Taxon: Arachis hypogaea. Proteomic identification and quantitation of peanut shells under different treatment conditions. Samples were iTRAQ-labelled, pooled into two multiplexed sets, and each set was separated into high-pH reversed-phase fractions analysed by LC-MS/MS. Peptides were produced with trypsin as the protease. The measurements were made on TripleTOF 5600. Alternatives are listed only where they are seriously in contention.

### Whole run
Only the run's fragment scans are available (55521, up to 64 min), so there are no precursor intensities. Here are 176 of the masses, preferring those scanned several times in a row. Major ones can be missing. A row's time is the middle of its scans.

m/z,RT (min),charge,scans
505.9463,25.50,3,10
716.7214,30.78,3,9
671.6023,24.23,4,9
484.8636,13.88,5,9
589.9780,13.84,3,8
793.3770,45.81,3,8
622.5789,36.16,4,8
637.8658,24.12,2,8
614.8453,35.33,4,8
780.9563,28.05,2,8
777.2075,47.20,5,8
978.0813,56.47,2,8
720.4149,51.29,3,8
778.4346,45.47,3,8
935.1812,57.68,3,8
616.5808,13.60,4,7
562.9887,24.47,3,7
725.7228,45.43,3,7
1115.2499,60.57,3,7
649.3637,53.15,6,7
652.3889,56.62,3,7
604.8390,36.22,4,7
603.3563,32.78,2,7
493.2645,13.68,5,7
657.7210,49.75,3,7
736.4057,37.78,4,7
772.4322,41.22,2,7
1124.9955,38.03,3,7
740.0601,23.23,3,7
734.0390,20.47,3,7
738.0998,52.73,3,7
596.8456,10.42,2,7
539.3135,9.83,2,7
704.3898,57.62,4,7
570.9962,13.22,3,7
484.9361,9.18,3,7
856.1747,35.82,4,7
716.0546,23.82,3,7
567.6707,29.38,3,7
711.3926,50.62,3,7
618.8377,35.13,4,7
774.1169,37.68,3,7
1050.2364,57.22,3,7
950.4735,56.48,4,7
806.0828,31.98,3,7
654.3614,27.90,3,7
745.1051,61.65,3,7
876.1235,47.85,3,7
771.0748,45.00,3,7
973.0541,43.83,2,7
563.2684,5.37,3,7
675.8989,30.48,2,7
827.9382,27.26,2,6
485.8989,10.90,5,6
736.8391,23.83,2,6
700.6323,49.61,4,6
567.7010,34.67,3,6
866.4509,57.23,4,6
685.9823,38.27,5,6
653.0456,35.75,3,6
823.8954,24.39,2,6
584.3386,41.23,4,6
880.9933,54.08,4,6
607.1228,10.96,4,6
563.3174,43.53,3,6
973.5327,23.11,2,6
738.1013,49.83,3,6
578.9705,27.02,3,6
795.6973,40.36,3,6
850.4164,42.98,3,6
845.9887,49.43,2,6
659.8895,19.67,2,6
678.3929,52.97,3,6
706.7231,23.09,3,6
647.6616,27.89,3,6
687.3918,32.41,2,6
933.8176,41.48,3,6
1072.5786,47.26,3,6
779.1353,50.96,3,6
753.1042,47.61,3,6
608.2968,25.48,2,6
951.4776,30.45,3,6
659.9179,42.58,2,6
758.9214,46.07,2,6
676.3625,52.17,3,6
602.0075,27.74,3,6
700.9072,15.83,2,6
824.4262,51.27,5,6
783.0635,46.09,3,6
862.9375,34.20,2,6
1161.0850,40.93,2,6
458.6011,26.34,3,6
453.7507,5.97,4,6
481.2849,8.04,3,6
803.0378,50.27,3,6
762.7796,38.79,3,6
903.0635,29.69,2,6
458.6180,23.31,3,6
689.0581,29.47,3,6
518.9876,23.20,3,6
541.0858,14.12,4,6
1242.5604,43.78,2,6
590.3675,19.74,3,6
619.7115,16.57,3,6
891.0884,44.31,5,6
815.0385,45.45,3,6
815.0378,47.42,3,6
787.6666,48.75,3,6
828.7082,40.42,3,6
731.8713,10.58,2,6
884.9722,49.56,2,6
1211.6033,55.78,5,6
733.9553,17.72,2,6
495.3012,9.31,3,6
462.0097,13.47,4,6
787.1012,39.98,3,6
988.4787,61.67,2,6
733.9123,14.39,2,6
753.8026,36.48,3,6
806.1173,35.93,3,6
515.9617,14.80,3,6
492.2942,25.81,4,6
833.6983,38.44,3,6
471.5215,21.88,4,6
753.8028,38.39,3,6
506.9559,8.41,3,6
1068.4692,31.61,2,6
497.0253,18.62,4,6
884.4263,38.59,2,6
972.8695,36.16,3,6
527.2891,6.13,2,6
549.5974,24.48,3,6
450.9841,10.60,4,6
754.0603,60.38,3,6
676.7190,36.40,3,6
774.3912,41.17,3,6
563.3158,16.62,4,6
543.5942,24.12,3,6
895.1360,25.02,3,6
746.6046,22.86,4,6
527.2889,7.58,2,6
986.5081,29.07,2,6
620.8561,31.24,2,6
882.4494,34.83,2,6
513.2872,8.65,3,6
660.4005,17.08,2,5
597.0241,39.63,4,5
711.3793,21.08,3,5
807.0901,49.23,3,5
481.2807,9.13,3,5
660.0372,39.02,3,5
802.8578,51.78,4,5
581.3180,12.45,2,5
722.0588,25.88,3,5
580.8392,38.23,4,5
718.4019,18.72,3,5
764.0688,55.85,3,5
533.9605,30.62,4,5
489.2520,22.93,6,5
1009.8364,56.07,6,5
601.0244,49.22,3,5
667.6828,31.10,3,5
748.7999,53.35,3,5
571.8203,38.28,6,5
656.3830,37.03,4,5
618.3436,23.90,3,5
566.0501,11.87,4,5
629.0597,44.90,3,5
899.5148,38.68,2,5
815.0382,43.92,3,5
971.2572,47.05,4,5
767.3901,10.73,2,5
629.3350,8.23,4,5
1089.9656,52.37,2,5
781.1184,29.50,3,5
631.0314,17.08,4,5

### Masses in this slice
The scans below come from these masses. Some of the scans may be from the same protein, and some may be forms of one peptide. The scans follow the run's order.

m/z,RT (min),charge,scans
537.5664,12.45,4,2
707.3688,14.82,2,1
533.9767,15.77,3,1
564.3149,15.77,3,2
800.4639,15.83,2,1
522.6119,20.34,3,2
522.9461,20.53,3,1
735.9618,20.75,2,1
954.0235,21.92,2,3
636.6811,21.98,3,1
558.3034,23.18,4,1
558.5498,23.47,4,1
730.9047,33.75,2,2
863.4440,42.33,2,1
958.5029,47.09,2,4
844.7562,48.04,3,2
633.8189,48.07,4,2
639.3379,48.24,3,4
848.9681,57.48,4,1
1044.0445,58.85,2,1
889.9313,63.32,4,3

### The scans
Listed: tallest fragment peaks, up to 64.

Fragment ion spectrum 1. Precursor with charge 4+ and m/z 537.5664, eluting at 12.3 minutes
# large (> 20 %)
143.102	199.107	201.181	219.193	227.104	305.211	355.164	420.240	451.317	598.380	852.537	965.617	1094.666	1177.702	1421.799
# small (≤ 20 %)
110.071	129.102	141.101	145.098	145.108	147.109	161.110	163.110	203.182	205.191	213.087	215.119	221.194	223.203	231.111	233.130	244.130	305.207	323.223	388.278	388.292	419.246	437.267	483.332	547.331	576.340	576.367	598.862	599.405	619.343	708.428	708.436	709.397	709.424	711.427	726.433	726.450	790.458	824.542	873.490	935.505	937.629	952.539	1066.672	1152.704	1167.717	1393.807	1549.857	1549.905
Peak annotations:
int. TP 199.11
int. PE 227.10
whole tag 305.21
y4-18^2 419.25
b1 420.24
y1 451.32
y2 598.38
y3-18 708.44
y3-17 709.42
y3 726.45
a2 824.54
b2 852.54
y5-17 935.51
a3 937.63
y5 952.54
b3 965.62
a4 1066.67
b4 1094.67
b5-18 1177.70
a7 1393.81
b7 1421.80
b8 1549.86
Peptide: [iTRAQ8plex]-DK[iTRAQ8plex]IETPEQFK[iTRAQ8plex] [99%]
Source protein: Phosphofructokinase domain-containing protein (Ahy_B01g056073, A0A445AXV1)

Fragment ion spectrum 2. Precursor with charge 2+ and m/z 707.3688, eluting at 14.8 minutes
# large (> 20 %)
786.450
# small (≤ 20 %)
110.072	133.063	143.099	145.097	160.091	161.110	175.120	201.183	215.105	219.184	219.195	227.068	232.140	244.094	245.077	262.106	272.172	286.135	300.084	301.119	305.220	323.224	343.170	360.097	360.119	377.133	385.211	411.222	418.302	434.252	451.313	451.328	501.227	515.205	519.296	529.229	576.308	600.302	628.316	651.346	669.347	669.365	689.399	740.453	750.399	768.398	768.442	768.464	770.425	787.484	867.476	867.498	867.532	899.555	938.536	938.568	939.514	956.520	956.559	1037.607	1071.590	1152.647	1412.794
Peak annotations:
y2-18 244.09
y2-17 245.08
y2 262.11
y3 377.13
y5-18 529.23
b4-18 651.35
b4 669.35
b6 867.50
b7 938.54
b8 1037.61
b9 1152.65
Peptide: [iTRAQ8plex]-GYGSVVAVDQD [99%]
Source protein: Photosystem I reaction center subunit IV A (Ahy_A02g008241, A0A445EE04)

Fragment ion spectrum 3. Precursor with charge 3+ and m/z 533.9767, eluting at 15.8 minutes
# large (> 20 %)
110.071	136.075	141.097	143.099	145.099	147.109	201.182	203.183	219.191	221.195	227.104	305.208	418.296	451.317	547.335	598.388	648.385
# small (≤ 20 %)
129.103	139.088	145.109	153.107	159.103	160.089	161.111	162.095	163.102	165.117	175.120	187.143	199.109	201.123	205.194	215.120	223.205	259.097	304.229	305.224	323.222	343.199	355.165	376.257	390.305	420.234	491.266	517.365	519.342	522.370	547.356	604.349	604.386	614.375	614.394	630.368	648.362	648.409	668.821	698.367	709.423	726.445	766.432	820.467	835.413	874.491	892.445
Against scan 1, the neutral mass is about 547.33 Da lighter. Recurring here: that scan's y1, y2 and y3. Shifted by that mass: that scan's b3 to 418.30 (b1 here), b4 to 547.34 (b2 here), b7 to 874.49 (b5 here).
Peak annotations:
a1 390.31
b1 418.30
y1 451.32
a2 519.34
b2 547.34
y2 598.39
b3-18 630.37
b3 648.39
y3-17 709.42
y3 726.45
b5 874.49
Peptide: [iTRAQ8plex]-IETPEQFK[iTRAQ8plex] [99%]
Source protein: Phosphofructokinase domain-containing protein (Ahy_B01g056073, A0A445AXV1)

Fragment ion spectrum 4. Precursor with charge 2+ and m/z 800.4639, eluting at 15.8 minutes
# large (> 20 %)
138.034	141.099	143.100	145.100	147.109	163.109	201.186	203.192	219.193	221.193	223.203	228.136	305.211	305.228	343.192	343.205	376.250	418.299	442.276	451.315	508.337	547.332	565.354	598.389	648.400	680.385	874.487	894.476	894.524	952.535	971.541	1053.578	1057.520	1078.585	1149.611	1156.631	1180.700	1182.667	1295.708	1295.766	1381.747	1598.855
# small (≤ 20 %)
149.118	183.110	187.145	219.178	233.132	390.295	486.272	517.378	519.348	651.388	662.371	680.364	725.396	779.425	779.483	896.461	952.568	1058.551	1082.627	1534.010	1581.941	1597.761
Same neutral mass as scan 3, in a different charge state and at about the same time. Shared peaks include that scan's b1, b2, b3, b5, y1 and y2.
Peak annotations:
whole tag 305.21
a1 390.30
b1 418.30
y1 451.32
a2 519.35
b2 547.33
y2 598.39
b3 648.40
b5 874.49
y5 952.54
y6 1053.58
b7 1149.61
Peptide: [iTRAQ8plex]-IETPEQFK[iTRAQ8plex] [98%]
Source protein: Phosphofructokinase domain-containing protein (Ahy_B01g056073, A0A445AXV1)

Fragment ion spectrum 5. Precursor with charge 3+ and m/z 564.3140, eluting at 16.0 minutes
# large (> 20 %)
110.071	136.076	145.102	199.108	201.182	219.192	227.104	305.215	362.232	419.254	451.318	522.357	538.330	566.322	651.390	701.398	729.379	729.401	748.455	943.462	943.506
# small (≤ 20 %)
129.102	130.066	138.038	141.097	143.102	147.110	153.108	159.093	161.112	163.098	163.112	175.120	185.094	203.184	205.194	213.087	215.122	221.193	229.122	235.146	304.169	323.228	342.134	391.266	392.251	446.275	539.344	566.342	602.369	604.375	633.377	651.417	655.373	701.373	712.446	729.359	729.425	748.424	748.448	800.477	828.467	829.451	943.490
Peak annotations:
imm(Y) 136.08
int. PE-28 199.11
int. DP 213.09
int. PE 227.10
whole tag 305.22
b1 362.23
a2 391.27
b2 419.25
y1 451.32
y2 522.36
a3 538.33
b3 566.32
y3-18 633.38
y3 651.39
b4 729.38
y4 748.45
b5 828.47
b6 943.49
Peptide: [iTRAQ8plex]-GGFYVDPEAK[iTRAQ8plex] [99%]
Source protein: 60S ribosomal protein (Ahy_B04g073624, A0A444ZQS8)

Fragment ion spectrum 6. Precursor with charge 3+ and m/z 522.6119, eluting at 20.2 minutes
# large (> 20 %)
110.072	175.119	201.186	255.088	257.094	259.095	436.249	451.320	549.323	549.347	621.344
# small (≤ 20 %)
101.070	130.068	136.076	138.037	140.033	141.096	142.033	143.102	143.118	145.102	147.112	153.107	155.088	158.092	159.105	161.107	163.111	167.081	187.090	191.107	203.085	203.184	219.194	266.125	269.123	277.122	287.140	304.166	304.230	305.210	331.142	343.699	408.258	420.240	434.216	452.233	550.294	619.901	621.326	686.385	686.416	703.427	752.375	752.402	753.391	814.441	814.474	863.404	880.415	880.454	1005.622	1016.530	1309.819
Peak annotations:
imm(Q) 101.07
imm(H) 110.07
y1-17 158.09
y1 175.12
int. MA 203.09
int. HQ 266.13
y2-17 287.14
y2 304.17
whole tag 305.21
int. QMA 331.14
b3^2 343.70
a1 408.26
b1 436.25
b2 549.35
y4 550.29
y5 621.34
b3 686.39
y6 752.38
b4 814.44
y7-17 863.40
b6 1016.53
Peptide: [iTRAQ8plex]-MIHQMAVFER [99%]
Source protein: N-acetyltransferase domain-containing protein (Ahy_A10g050191, A0A445B8S4)

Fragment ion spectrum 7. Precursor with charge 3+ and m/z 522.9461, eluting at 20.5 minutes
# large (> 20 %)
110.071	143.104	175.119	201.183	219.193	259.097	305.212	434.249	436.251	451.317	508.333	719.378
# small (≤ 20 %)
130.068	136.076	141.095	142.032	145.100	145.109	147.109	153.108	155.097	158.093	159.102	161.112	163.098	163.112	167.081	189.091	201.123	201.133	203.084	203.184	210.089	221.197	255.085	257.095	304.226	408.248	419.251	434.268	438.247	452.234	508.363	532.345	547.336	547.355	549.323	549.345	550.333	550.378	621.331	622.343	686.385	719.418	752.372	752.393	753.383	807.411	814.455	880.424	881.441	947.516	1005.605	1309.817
Peak annotations:
imm(H) 110.07
y1-17 158.09
y1 175.12
whole tag 305.21
a1 408.25
b1 436.25
b2 549.35
y5 621.33
b3 686.39
y6 752.37
y6+i 753.38
b4 814.46
y7 880.42
Peptide: [iTRAQ8plex]-MIHQMAVFER selected as M+1 [98%]
Source protein: N-acetyltransferase domain-containing protein (Ahy_A10g050191, A0A445B8S4)

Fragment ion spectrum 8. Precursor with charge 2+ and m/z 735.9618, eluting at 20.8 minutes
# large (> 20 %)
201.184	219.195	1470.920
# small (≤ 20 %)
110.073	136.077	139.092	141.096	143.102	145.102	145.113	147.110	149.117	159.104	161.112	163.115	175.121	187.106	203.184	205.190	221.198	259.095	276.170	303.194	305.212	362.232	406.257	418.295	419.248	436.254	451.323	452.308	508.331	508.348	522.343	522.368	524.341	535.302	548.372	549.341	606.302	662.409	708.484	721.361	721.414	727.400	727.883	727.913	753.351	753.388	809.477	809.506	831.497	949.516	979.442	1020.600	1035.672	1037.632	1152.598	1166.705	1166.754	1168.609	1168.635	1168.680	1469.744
Peak annotations:
whole tag 305.21
b1 436.25
y1 451.32
b2 549.34
b3 662.41
y5 809.51
b7 1020.60
y7 1035.67
prec 1470.92
Peptide: [iTRAQ8plex]-MLLSTVAK[iTRAQ8plex] [90%]
Source protein: N-acetyltransferase domain-containing protein (Ahy_A10g050191, A0A445B8S4)

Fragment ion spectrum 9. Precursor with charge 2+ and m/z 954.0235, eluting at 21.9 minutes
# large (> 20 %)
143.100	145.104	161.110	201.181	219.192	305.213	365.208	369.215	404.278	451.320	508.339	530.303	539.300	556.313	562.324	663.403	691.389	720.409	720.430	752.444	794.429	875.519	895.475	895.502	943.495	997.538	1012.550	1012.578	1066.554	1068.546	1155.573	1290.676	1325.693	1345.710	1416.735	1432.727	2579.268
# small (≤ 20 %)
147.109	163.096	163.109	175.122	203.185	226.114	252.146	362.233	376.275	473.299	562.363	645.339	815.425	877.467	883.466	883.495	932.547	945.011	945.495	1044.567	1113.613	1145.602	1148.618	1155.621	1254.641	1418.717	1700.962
Peak annotations:
y1 175.12
whole tag 305.21
b1 404.28
b2-18 473.30
y5-17 539.30
y5 556.31
b4 663.40
y7 752.44
b5 794.43
b6-18 877.47
b6 895.48
prec-18^2 945.01
prec-17^2 945.50
y9 1012.55
y10 1113.61
b8 1155.62
y12 1345.71
y13 1416.74
Peptide: [iTRAQ8plex]-VSATMTPYPVPQVGR [99%]
Source protein: RRM domain-containing protein (Ahy_A04g017197, A0A445DA99)

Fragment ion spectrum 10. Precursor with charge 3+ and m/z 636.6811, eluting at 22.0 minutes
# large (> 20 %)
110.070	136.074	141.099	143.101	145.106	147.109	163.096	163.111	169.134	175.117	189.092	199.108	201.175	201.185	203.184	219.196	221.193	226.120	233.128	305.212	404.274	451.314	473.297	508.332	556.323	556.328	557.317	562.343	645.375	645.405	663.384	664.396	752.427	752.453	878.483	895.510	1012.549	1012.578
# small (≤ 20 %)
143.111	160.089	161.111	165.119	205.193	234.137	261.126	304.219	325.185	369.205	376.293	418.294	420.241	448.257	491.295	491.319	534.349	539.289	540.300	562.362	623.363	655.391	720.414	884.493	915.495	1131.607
Peak annotations:
imm(Y) 136.07
y1 175.12
whole tag 305.21
int. VPQ 325.19
a1 376.29
b1 404.27
b2-18 473.30
b2 491.32
a3 534.35
y5-17 539.29
y5 556.32
y10^2 557.32
b3 562.34
b4-18 645.38
y6 655.39
y7 752.45
y8 915.50
y9 1012.55
Peptide: [iTRAQ8plex]-VSATMTPYPVPQVGR selected as M+1 [99%]
Source protein: RRM domain-containing protein (Ahy_A04g017197, A0A445DA99)

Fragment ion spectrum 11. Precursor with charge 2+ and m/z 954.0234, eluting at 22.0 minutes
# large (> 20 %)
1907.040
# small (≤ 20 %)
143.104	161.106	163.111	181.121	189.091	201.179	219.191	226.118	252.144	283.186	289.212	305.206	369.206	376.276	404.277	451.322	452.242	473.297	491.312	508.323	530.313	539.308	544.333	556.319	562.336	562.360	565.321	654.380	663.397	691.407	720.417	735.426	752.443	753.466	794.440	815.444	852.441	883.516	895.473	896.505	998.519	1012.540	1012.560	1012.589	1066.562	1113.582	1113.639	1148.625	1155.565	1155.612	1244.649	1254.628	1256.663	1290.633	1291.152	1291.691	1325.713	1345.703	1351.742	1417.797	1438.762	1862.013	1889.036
The same precursor as scan 9 and at about the same time. Shared peaks include that scan's b4, b5, b6, b8, y5, y7, y9 and y12.
Peak annotations:
b1 404.28
b2-18 473.30
b2 491.31
b3-18 544.33
y5 556.32
b3 562.36
b4 663.40
y7-17 735.43
y7 752.44
b5 794.44
b6 895.47
y9 1012.56
b8 1155.61
y11 1244.65
y12 1345.70
b10 1351.74
prec 1907.04
Peptide: [iTRAQ8plex]-VSATMTPYPVPQVGR [99%]
Source protein: RRM domain-containing protein (Ahy_A04g017197, A0A445DA99)

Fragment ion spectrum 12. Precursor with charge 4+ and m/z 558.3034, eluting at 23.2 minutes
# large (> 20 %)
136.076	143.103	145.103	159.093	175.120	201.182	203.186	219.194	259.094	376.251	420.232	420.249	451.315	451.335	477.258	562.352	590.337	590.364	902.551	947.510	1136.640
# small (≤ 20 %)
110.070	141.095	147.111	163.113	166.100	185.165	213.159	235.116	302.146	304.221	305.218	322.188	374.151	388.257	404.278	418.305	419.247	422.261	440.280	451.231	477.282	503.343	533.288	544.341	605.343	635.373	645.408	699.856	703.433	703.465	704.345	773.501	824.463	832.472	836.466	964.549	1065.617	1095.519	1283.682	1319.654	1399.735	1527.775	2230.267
Peak annotations:
y6^3 322.19
b1 420.23
y1 451.32
b2 477.26
a3 562.35
b3 590.34
y10^2 699.86
b4 703.43
b5 832.47
b6 947.51
y6 964.55
y8 1136.64
y9 1283.68
y11 1527.78
Peptide: [iTRAQ8plex]-DGILEDFATQGGDRK[iTRAQ8plex] [99%]
Source protein: Tubulin gamma chain (Ahy_A03g014776, A0A445A3R0)

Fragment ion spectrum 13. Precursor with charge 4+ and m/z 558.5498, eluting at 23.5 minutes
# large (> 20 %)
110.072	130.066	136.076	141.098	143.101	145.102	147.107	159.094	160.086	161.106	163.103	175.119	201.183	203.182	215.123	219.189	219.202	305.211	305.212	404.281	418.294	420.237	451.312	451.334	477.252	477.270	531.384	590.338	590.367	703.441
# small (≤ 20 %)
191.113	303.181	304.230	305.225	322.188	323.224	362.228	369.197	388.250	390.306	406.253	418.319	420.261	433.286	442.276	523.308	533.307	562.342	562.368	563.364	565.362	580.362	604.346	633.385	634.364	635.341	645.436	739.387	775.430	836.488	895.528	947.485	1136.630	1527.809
Peak annotations:
whole tag 305.21
y6^3 322.19
b1 420.24
y1 451.31
b2 477.27
y7^2 533.31
a3 562.34
b3 590.34
b4 703.44
y5 836.49
b6 947.49
y8 1136.63
Peptide: [iTRAQ8plex]-DGILEDFATQGGDRK[iTRAQ8plex] selected as M+1 [80%]; alternatively [iTRAQ8plex]-DGILEDFATQ[Deamidated]GGDRK[iTRAQ8plex] [5%]
Source protein: Tubulin gamma chain (Ahy_A03g014776, A0A445A3R0)

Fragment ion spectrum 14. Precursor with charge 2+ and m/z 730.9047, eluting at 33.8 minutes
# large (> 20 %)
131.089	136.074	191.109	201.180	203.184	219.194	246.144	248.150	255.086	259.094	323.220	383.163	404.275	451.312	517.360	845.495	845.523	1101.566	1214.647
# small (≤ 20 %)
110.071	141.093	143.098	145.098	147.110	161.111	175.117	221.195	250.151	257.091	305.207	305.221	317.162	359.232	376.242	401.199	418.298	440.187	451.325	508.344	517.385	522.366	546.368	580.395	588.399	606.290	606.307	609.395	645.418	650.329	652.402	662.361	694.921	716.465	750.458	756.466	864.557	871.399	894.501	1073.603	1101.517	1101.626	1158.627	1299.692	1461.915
Peak annotations: nothing assigned
Peptide: unassigned

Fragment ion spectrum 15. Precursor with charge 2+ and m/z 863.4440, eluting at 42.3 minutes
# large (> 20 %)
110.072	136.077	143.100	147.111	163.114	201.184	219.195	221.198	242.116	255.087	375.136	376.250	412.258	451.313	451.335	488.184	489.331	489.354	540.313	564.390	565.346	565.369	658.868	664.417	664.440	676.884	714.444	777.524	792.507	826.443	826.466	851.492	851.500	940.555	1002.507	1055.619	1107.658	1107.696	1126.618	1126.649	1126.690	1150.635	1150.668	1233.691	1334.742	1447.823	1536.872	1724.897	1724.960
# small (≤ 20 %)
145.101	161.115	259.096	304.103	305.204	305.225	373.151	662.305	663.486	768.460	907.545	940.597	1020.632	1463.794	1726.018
Peak annotations:
b3 242.12
b4 373.15
y1 451.31
b5 488.18
y4 792.51
y5 907.55
y6 1020.63
y7 1107.66
Peptide: [Acetyl]-AAGMDMSLDEVIK[iTRAQ8plex] [90%]
Source protein: RRM domain-containing protein (Ahy_A04g017197, A0A445DA99)

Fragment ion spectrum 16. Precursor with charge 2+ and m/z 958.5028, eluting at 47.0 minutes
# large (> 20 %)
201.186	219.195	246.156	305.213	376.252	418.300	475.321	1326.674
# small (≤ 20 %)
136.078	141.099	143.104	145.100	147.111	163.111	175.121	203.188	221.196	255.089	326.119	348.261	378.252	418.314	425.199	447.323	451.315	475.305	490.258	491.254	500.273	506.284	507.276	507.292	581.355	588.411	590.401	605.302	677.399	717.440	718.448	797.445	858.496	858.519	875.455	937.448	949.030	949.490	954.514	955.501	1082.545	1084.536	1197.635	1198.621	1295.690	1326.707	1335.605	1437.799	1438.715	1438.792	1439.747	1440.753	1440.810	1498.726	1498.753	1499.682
Peak annotations:
imm(Y) 136.08
y1 175.12
y2 246.16
whole tag 305.21
b1 418.30
b2 581.36
y5 605.30
b4 797.45
y8 875.46
prec-18^2 949.49
y13 1498.73
Peptide: [iTRAQ8plex]-IYSEMIGNVMIDAR [99%]
Source protein: Phosphofructokinase domain-containing protein (Ahy_B01g056073, A0A445AXV1)

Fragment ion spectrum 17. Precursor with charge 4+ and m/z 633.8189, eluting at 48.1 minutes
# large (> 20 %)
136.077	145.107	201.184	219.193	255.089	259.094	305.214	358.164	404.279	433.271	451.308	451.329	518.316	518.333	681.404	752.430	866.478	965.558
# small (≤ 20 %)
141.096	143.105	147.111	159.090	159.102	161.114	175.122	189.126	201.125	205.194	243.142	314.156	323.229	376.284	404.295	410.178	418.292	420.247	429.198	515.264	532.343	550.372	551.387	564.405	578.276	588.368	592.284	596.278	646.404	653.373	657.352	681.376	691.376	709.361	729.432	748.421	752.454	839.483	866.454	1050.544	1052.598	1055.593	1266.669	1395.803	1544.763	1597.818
Peak annotations:
imm(Y) 136.08
y2 189.13
whole tag 305.21
a1 376.28
b1 404.28
y4-18 429.20
b2 518.32
b3 681.38
b4 752.43
b5 866.48
b11 1544.76
b12-18 1597.82
Peptide: [iTRAQ8plex]-VNYANVSTNNYALDEIEEVA [90%]
Source protein: Photosystem I reaction center subunit IV A (Ahy_A02g008241, A0A445EE04)

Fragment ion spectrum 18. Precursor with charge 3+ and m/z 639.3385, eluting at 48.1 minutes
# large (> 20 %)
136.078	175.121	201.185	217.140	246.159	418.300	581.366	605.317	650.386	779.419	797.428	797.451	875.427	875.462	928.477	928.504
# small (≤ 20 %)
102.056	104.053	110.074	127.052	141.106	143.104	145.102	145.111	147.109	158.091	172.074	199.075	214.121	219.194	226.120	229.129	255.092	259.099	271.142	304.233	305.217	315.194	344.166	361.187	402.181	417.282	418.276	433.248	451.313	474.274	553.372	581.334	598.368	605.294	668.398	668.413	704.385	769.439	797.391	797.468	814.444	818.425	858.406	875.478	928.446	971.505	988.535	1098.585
Same neutral mass as scan 16, in a different charge state. Recurring here: scan 16's b1, b2, b4, y1, y2 and y8.
Peak annotations:
imm(E) 102.06
imm(M) 104.05
imm(Y) 136.08
y1-17 158.09
int. GN 172.07
y1 175.12
int. NV 214.12
y2-17 229.13
y2 246.16
int. GNV 271.14
whole tag 305.22
y3-17 344.17
y3 361.19
int. GNVM 402.18
b1 418.30
y4 474.27
a2 553.37
b2 581.37
y5 605.32
b3-18 650.39
b3 668.40
y6 704.39
b4-18 779.42
b4 797.43
y7 818.43
y8-17 858.41
y8 875.46
b5 928.48
y9-17 971.51
y9 988.54
b7 1098.59
Peptide: [iTRAQ8plex]-IYSEMIGNVMIDAR [99%]
Source protein: Phosphofructokinase domain-containing protein (Ahy_B01g056073, A0A445AXV1)

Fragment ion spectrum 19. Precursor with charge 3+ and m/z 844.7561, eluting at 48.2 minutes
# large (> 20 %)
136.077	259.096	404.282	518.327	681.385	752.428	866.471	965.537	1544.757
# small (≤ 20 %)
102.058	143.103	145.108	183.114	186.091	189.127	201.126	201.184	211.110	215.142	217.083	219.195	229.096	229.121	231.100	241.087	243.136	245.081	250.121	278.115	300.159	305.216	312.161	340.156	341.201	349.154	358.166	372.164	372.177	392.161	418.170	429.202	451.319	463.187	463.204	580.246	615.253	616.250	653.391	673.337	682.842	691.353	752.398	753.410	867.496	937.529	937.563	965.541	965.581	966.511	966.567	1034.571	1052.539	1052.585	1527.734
Same neutral mass as scan 17, at another charge and at about the same time. Shared peaks include scan 17's b1, b2, b3, b4, b5 and b11.
Peak annotations:
imm(Y) 136.08
int. LD-28 201.13
int. LD 229.12
int. EI 243.14
int. NY-28 250.12
int. NY 278.12
y3-18 300.16
whole tag 305.22
int. NYA 349.15
int. EIE 372.18
b1 404.28
y4-18 429.20
b2 518.33
a3 653.39
b3 681.39
b4 752.43
b5 866.47
b6 965.54
b7-18 1034.57
b7 1052.59
b11-17 1527.73
b11 1544.76
Peptide: [iTRAQ8plex]-VNYANVSTNNYALDEIEEVA [90%]
Source protein: Photosystem I reaction center subunit IV A (Ahy_A02g008241, A0A445EE04)

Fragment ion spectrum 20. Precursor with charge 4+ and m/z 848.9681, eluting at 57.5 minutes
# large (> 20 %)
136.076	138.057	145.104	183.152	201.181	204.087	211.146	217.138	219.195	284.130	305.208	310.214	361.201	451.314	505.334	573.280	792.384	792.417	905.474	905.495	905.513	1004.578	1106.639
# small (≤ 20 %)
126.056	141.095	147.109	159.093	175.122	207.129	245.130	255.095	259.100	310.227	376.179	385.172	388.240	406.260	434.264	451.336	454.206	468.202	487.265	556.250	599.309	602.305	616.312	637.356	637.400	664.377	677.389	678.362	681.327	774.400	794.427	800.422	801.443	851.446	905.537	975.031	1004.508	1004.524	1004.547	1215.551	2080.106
Peak annotations:
imm(W) 159.09
y1 175.12
int. IVP 310.21
y2 361.20
b1 406.26
b2 505.33
y4-17 556.25
y4 573.28
b4 677.39
b5-18 774.40
b5 792.42
b6 905.50
y13^2 975.03
b7 1004.55
y6 1106.64
y14 2080.11
Peptide: [iTRAQ8plex]-TVGDDIVPLVMPFIEENITK[iTRAQ8plex]PDWR [99%]
Source protein: Importin N-terminal domain-containing protein (Ahy_A07g034127, A0A445CB29)

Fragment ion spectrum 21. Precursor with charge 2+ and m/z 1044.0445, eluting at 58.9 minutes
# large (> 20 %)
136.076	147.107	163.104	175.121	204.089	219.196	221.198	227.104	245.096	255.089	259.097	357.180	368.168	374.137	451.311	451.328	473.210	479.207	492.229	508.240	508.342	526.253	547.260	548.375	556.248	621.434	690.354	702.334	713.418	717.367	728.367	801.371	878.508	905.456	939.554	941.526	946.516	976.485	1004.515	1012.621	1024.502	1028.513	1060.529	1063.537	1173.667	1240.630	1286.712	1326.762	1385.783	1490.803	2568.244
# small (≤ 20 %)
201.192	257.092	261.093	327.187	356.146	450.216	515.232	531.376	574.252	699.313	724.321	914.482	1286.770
Peak annotations:
y1 175.12
b2 245.10
b3 374.14
b4 473.21
b5-18 556.25
b5 574.25
b7 801.37
b8 914.48
y10 1060.53
y12 1286.71
y13 1385.78
Peptide: [Acetyl]-AMEVTQVLLNAQSIDGTVR [99%]
Source protein: Importin N-terminal domain-containing protein (Ahy_A07g034127, A0A445CB29)

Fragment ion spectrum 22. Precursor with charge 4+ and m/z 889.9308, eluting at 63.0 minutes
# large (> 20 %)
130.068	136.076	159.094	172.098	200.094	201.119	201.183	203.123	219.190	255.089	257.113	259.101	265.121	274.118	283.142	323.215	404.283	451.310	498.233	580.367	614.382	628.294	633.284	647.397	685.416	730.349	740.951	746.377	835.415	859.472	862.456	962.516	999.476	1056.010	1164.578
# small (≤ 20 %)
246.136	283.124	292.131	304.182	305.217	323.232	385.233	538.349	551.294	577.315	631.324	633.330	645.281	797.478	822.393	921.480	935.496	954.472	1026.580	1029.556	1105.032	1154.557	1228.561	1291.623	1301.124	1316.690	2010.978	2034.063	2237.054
Peak annotations: nothing assigned
Peptide: not identified

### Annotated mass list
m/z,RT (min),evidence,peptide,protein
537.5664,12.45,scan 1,[iTRAQ8plex]-DK[iTRAQ8plex]IETPEQFK[iTRAQ8plex],Phosphofructokinase domain-containing protein (A0A445AXV1)
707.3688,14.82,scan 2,[iTRAQ8plex]-GYGSVVAVDQD,Photosystem I reaction center subunit IV A (A0A445EE04)
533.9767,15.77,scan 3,[iTRAQ8plex]-IETPEQFK[iTRAQ8plex],Phosphofructokinase domain-containing protein (A0A445AXV1)
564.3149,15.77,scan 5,[iTRAQ8plex]-GGFYVDPEAK[iTRAQ8plex],60S ribosomal protein (A0A444ZQS8)
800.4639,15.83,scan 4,[iTRAQ8plex]-IETPEQFK[iTRAQ8plex],Phosphofructokinase domain-containing protein (A0A445AXV1)
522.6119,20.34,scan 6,[iTRAQ8plex]-MIHQMAVFER,N-acetyltransferase domain-containing protein (A0A445B8S4)
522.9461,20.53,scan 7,[iTRAQ8plex]-MIHQMAVFER selected as M+1,N-acetyltransferase domain-containing protein (A0A445B8S4)
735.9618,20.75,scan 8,[iTRAQ8plex]-MLLSTVAK[iTRAQ8plex],N-acetyltransferase domain-containing protein (A0A445B8S4)
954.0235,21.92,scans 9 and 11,[iTRAQ8plex]-VSATMTPYPVPQVGR,RRM domain-containing protein (A0A445DA99)
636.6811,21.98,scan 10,[iTRAQ8plex]-VSATMTPYPVPQVGR selected as M+1,RRM domain-containing protein (A0A445DA99)
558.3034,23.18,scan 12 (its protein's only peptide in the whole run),[iTRAQ8plex]-DGILEDFATQGGDRK[iTRAQ8plex],Tubulin gamma chain (A0A445A3R0) (rests on one peptide)
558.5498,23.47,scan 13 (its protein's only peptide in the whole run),[iTRAQ8plex]-DGILEDFATQGGDRK[iTRAQ8plex] selected as M+1 (uncertain),Tubulin gamma chain (A0A445A3R0) (rests on one peptide)
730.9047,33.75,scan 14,unknown,-
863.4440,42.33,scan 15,[Acetyl]-AAGMDMSLDEVIK[iTRAQ8plex],RRM domain-containing protein (A0A445DA99)
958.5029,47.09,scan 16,[iTRAQ8plex]-IYSEMIGNVMIDAR,Phosphofructokinase domain-containing protein (A0A445AXV1)
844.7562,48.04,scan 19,[iTRAQ8plex]-VNYANVSTNNYALDEIEEVA,Photosystem I reaction center subunit IV A (A0A445EE04)
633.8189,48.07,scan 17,[iTRAQ8plex]-VNYANVSTNNYALDEIEEVA,Photosystem I reaction center subunit IV A (A0A445EE04)
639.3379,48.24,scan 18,[iTRAQ8plex]-IYSEMIGNVMIDAR,Phosphofructokinase domain-containing protein (A0A445AXV1)
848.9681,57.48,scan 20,[iTRAQ8plex]-TVGDDIVPLVMPFIEENITK[iTRAQ8plex]PDWR,Importin N-terminal domain-containing protein (A0A445CB29)
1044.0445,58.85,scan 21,[Acetyl]-AMEVTQVLLNAQSIDGTVR,Importin N-terminal domain-containing protein (A0A445CB29)
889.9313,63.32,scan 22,unknown,-

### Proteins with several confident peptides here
- Scans 1, 3, 4, 16 and 18: 3 peptides of Phosphofructokinase domain-containing protein (Ahy_B01g056073, A0A445AXV1). These scans cover residues 171-180 and 250-263 of its 477 residues.
- Scans 2, 17 and 19: 2 peptides of Photosystem I reaction center subunit IV A (Ahy_A02g008241, A0A445EE04). These scans cover residues 180-190 and 204-223 of its 223 residues.
- Scans 6, 7 and 8: 2 peptides of N-acetyltransferase domain-containing protein (Ahy_A10g050191, A0A445B8S4). These scans cover residues 48-57 and 175-182 of its 246 residues.
- Scans 9, 10, 11 and 15: 2 peptides of RRM domain-containing protein (Ahy_A04g017197, A0A445DA99). These scans cover residues 2-14 and 43-57 of its 299 residues.
- Scans 20 and 21: 2 peptides of Importin N-terminal domain-containing protein (Ahy_A07g034127, A0A445CB29). These scans cover residues 2-20 and 359-382 of its 871 residues.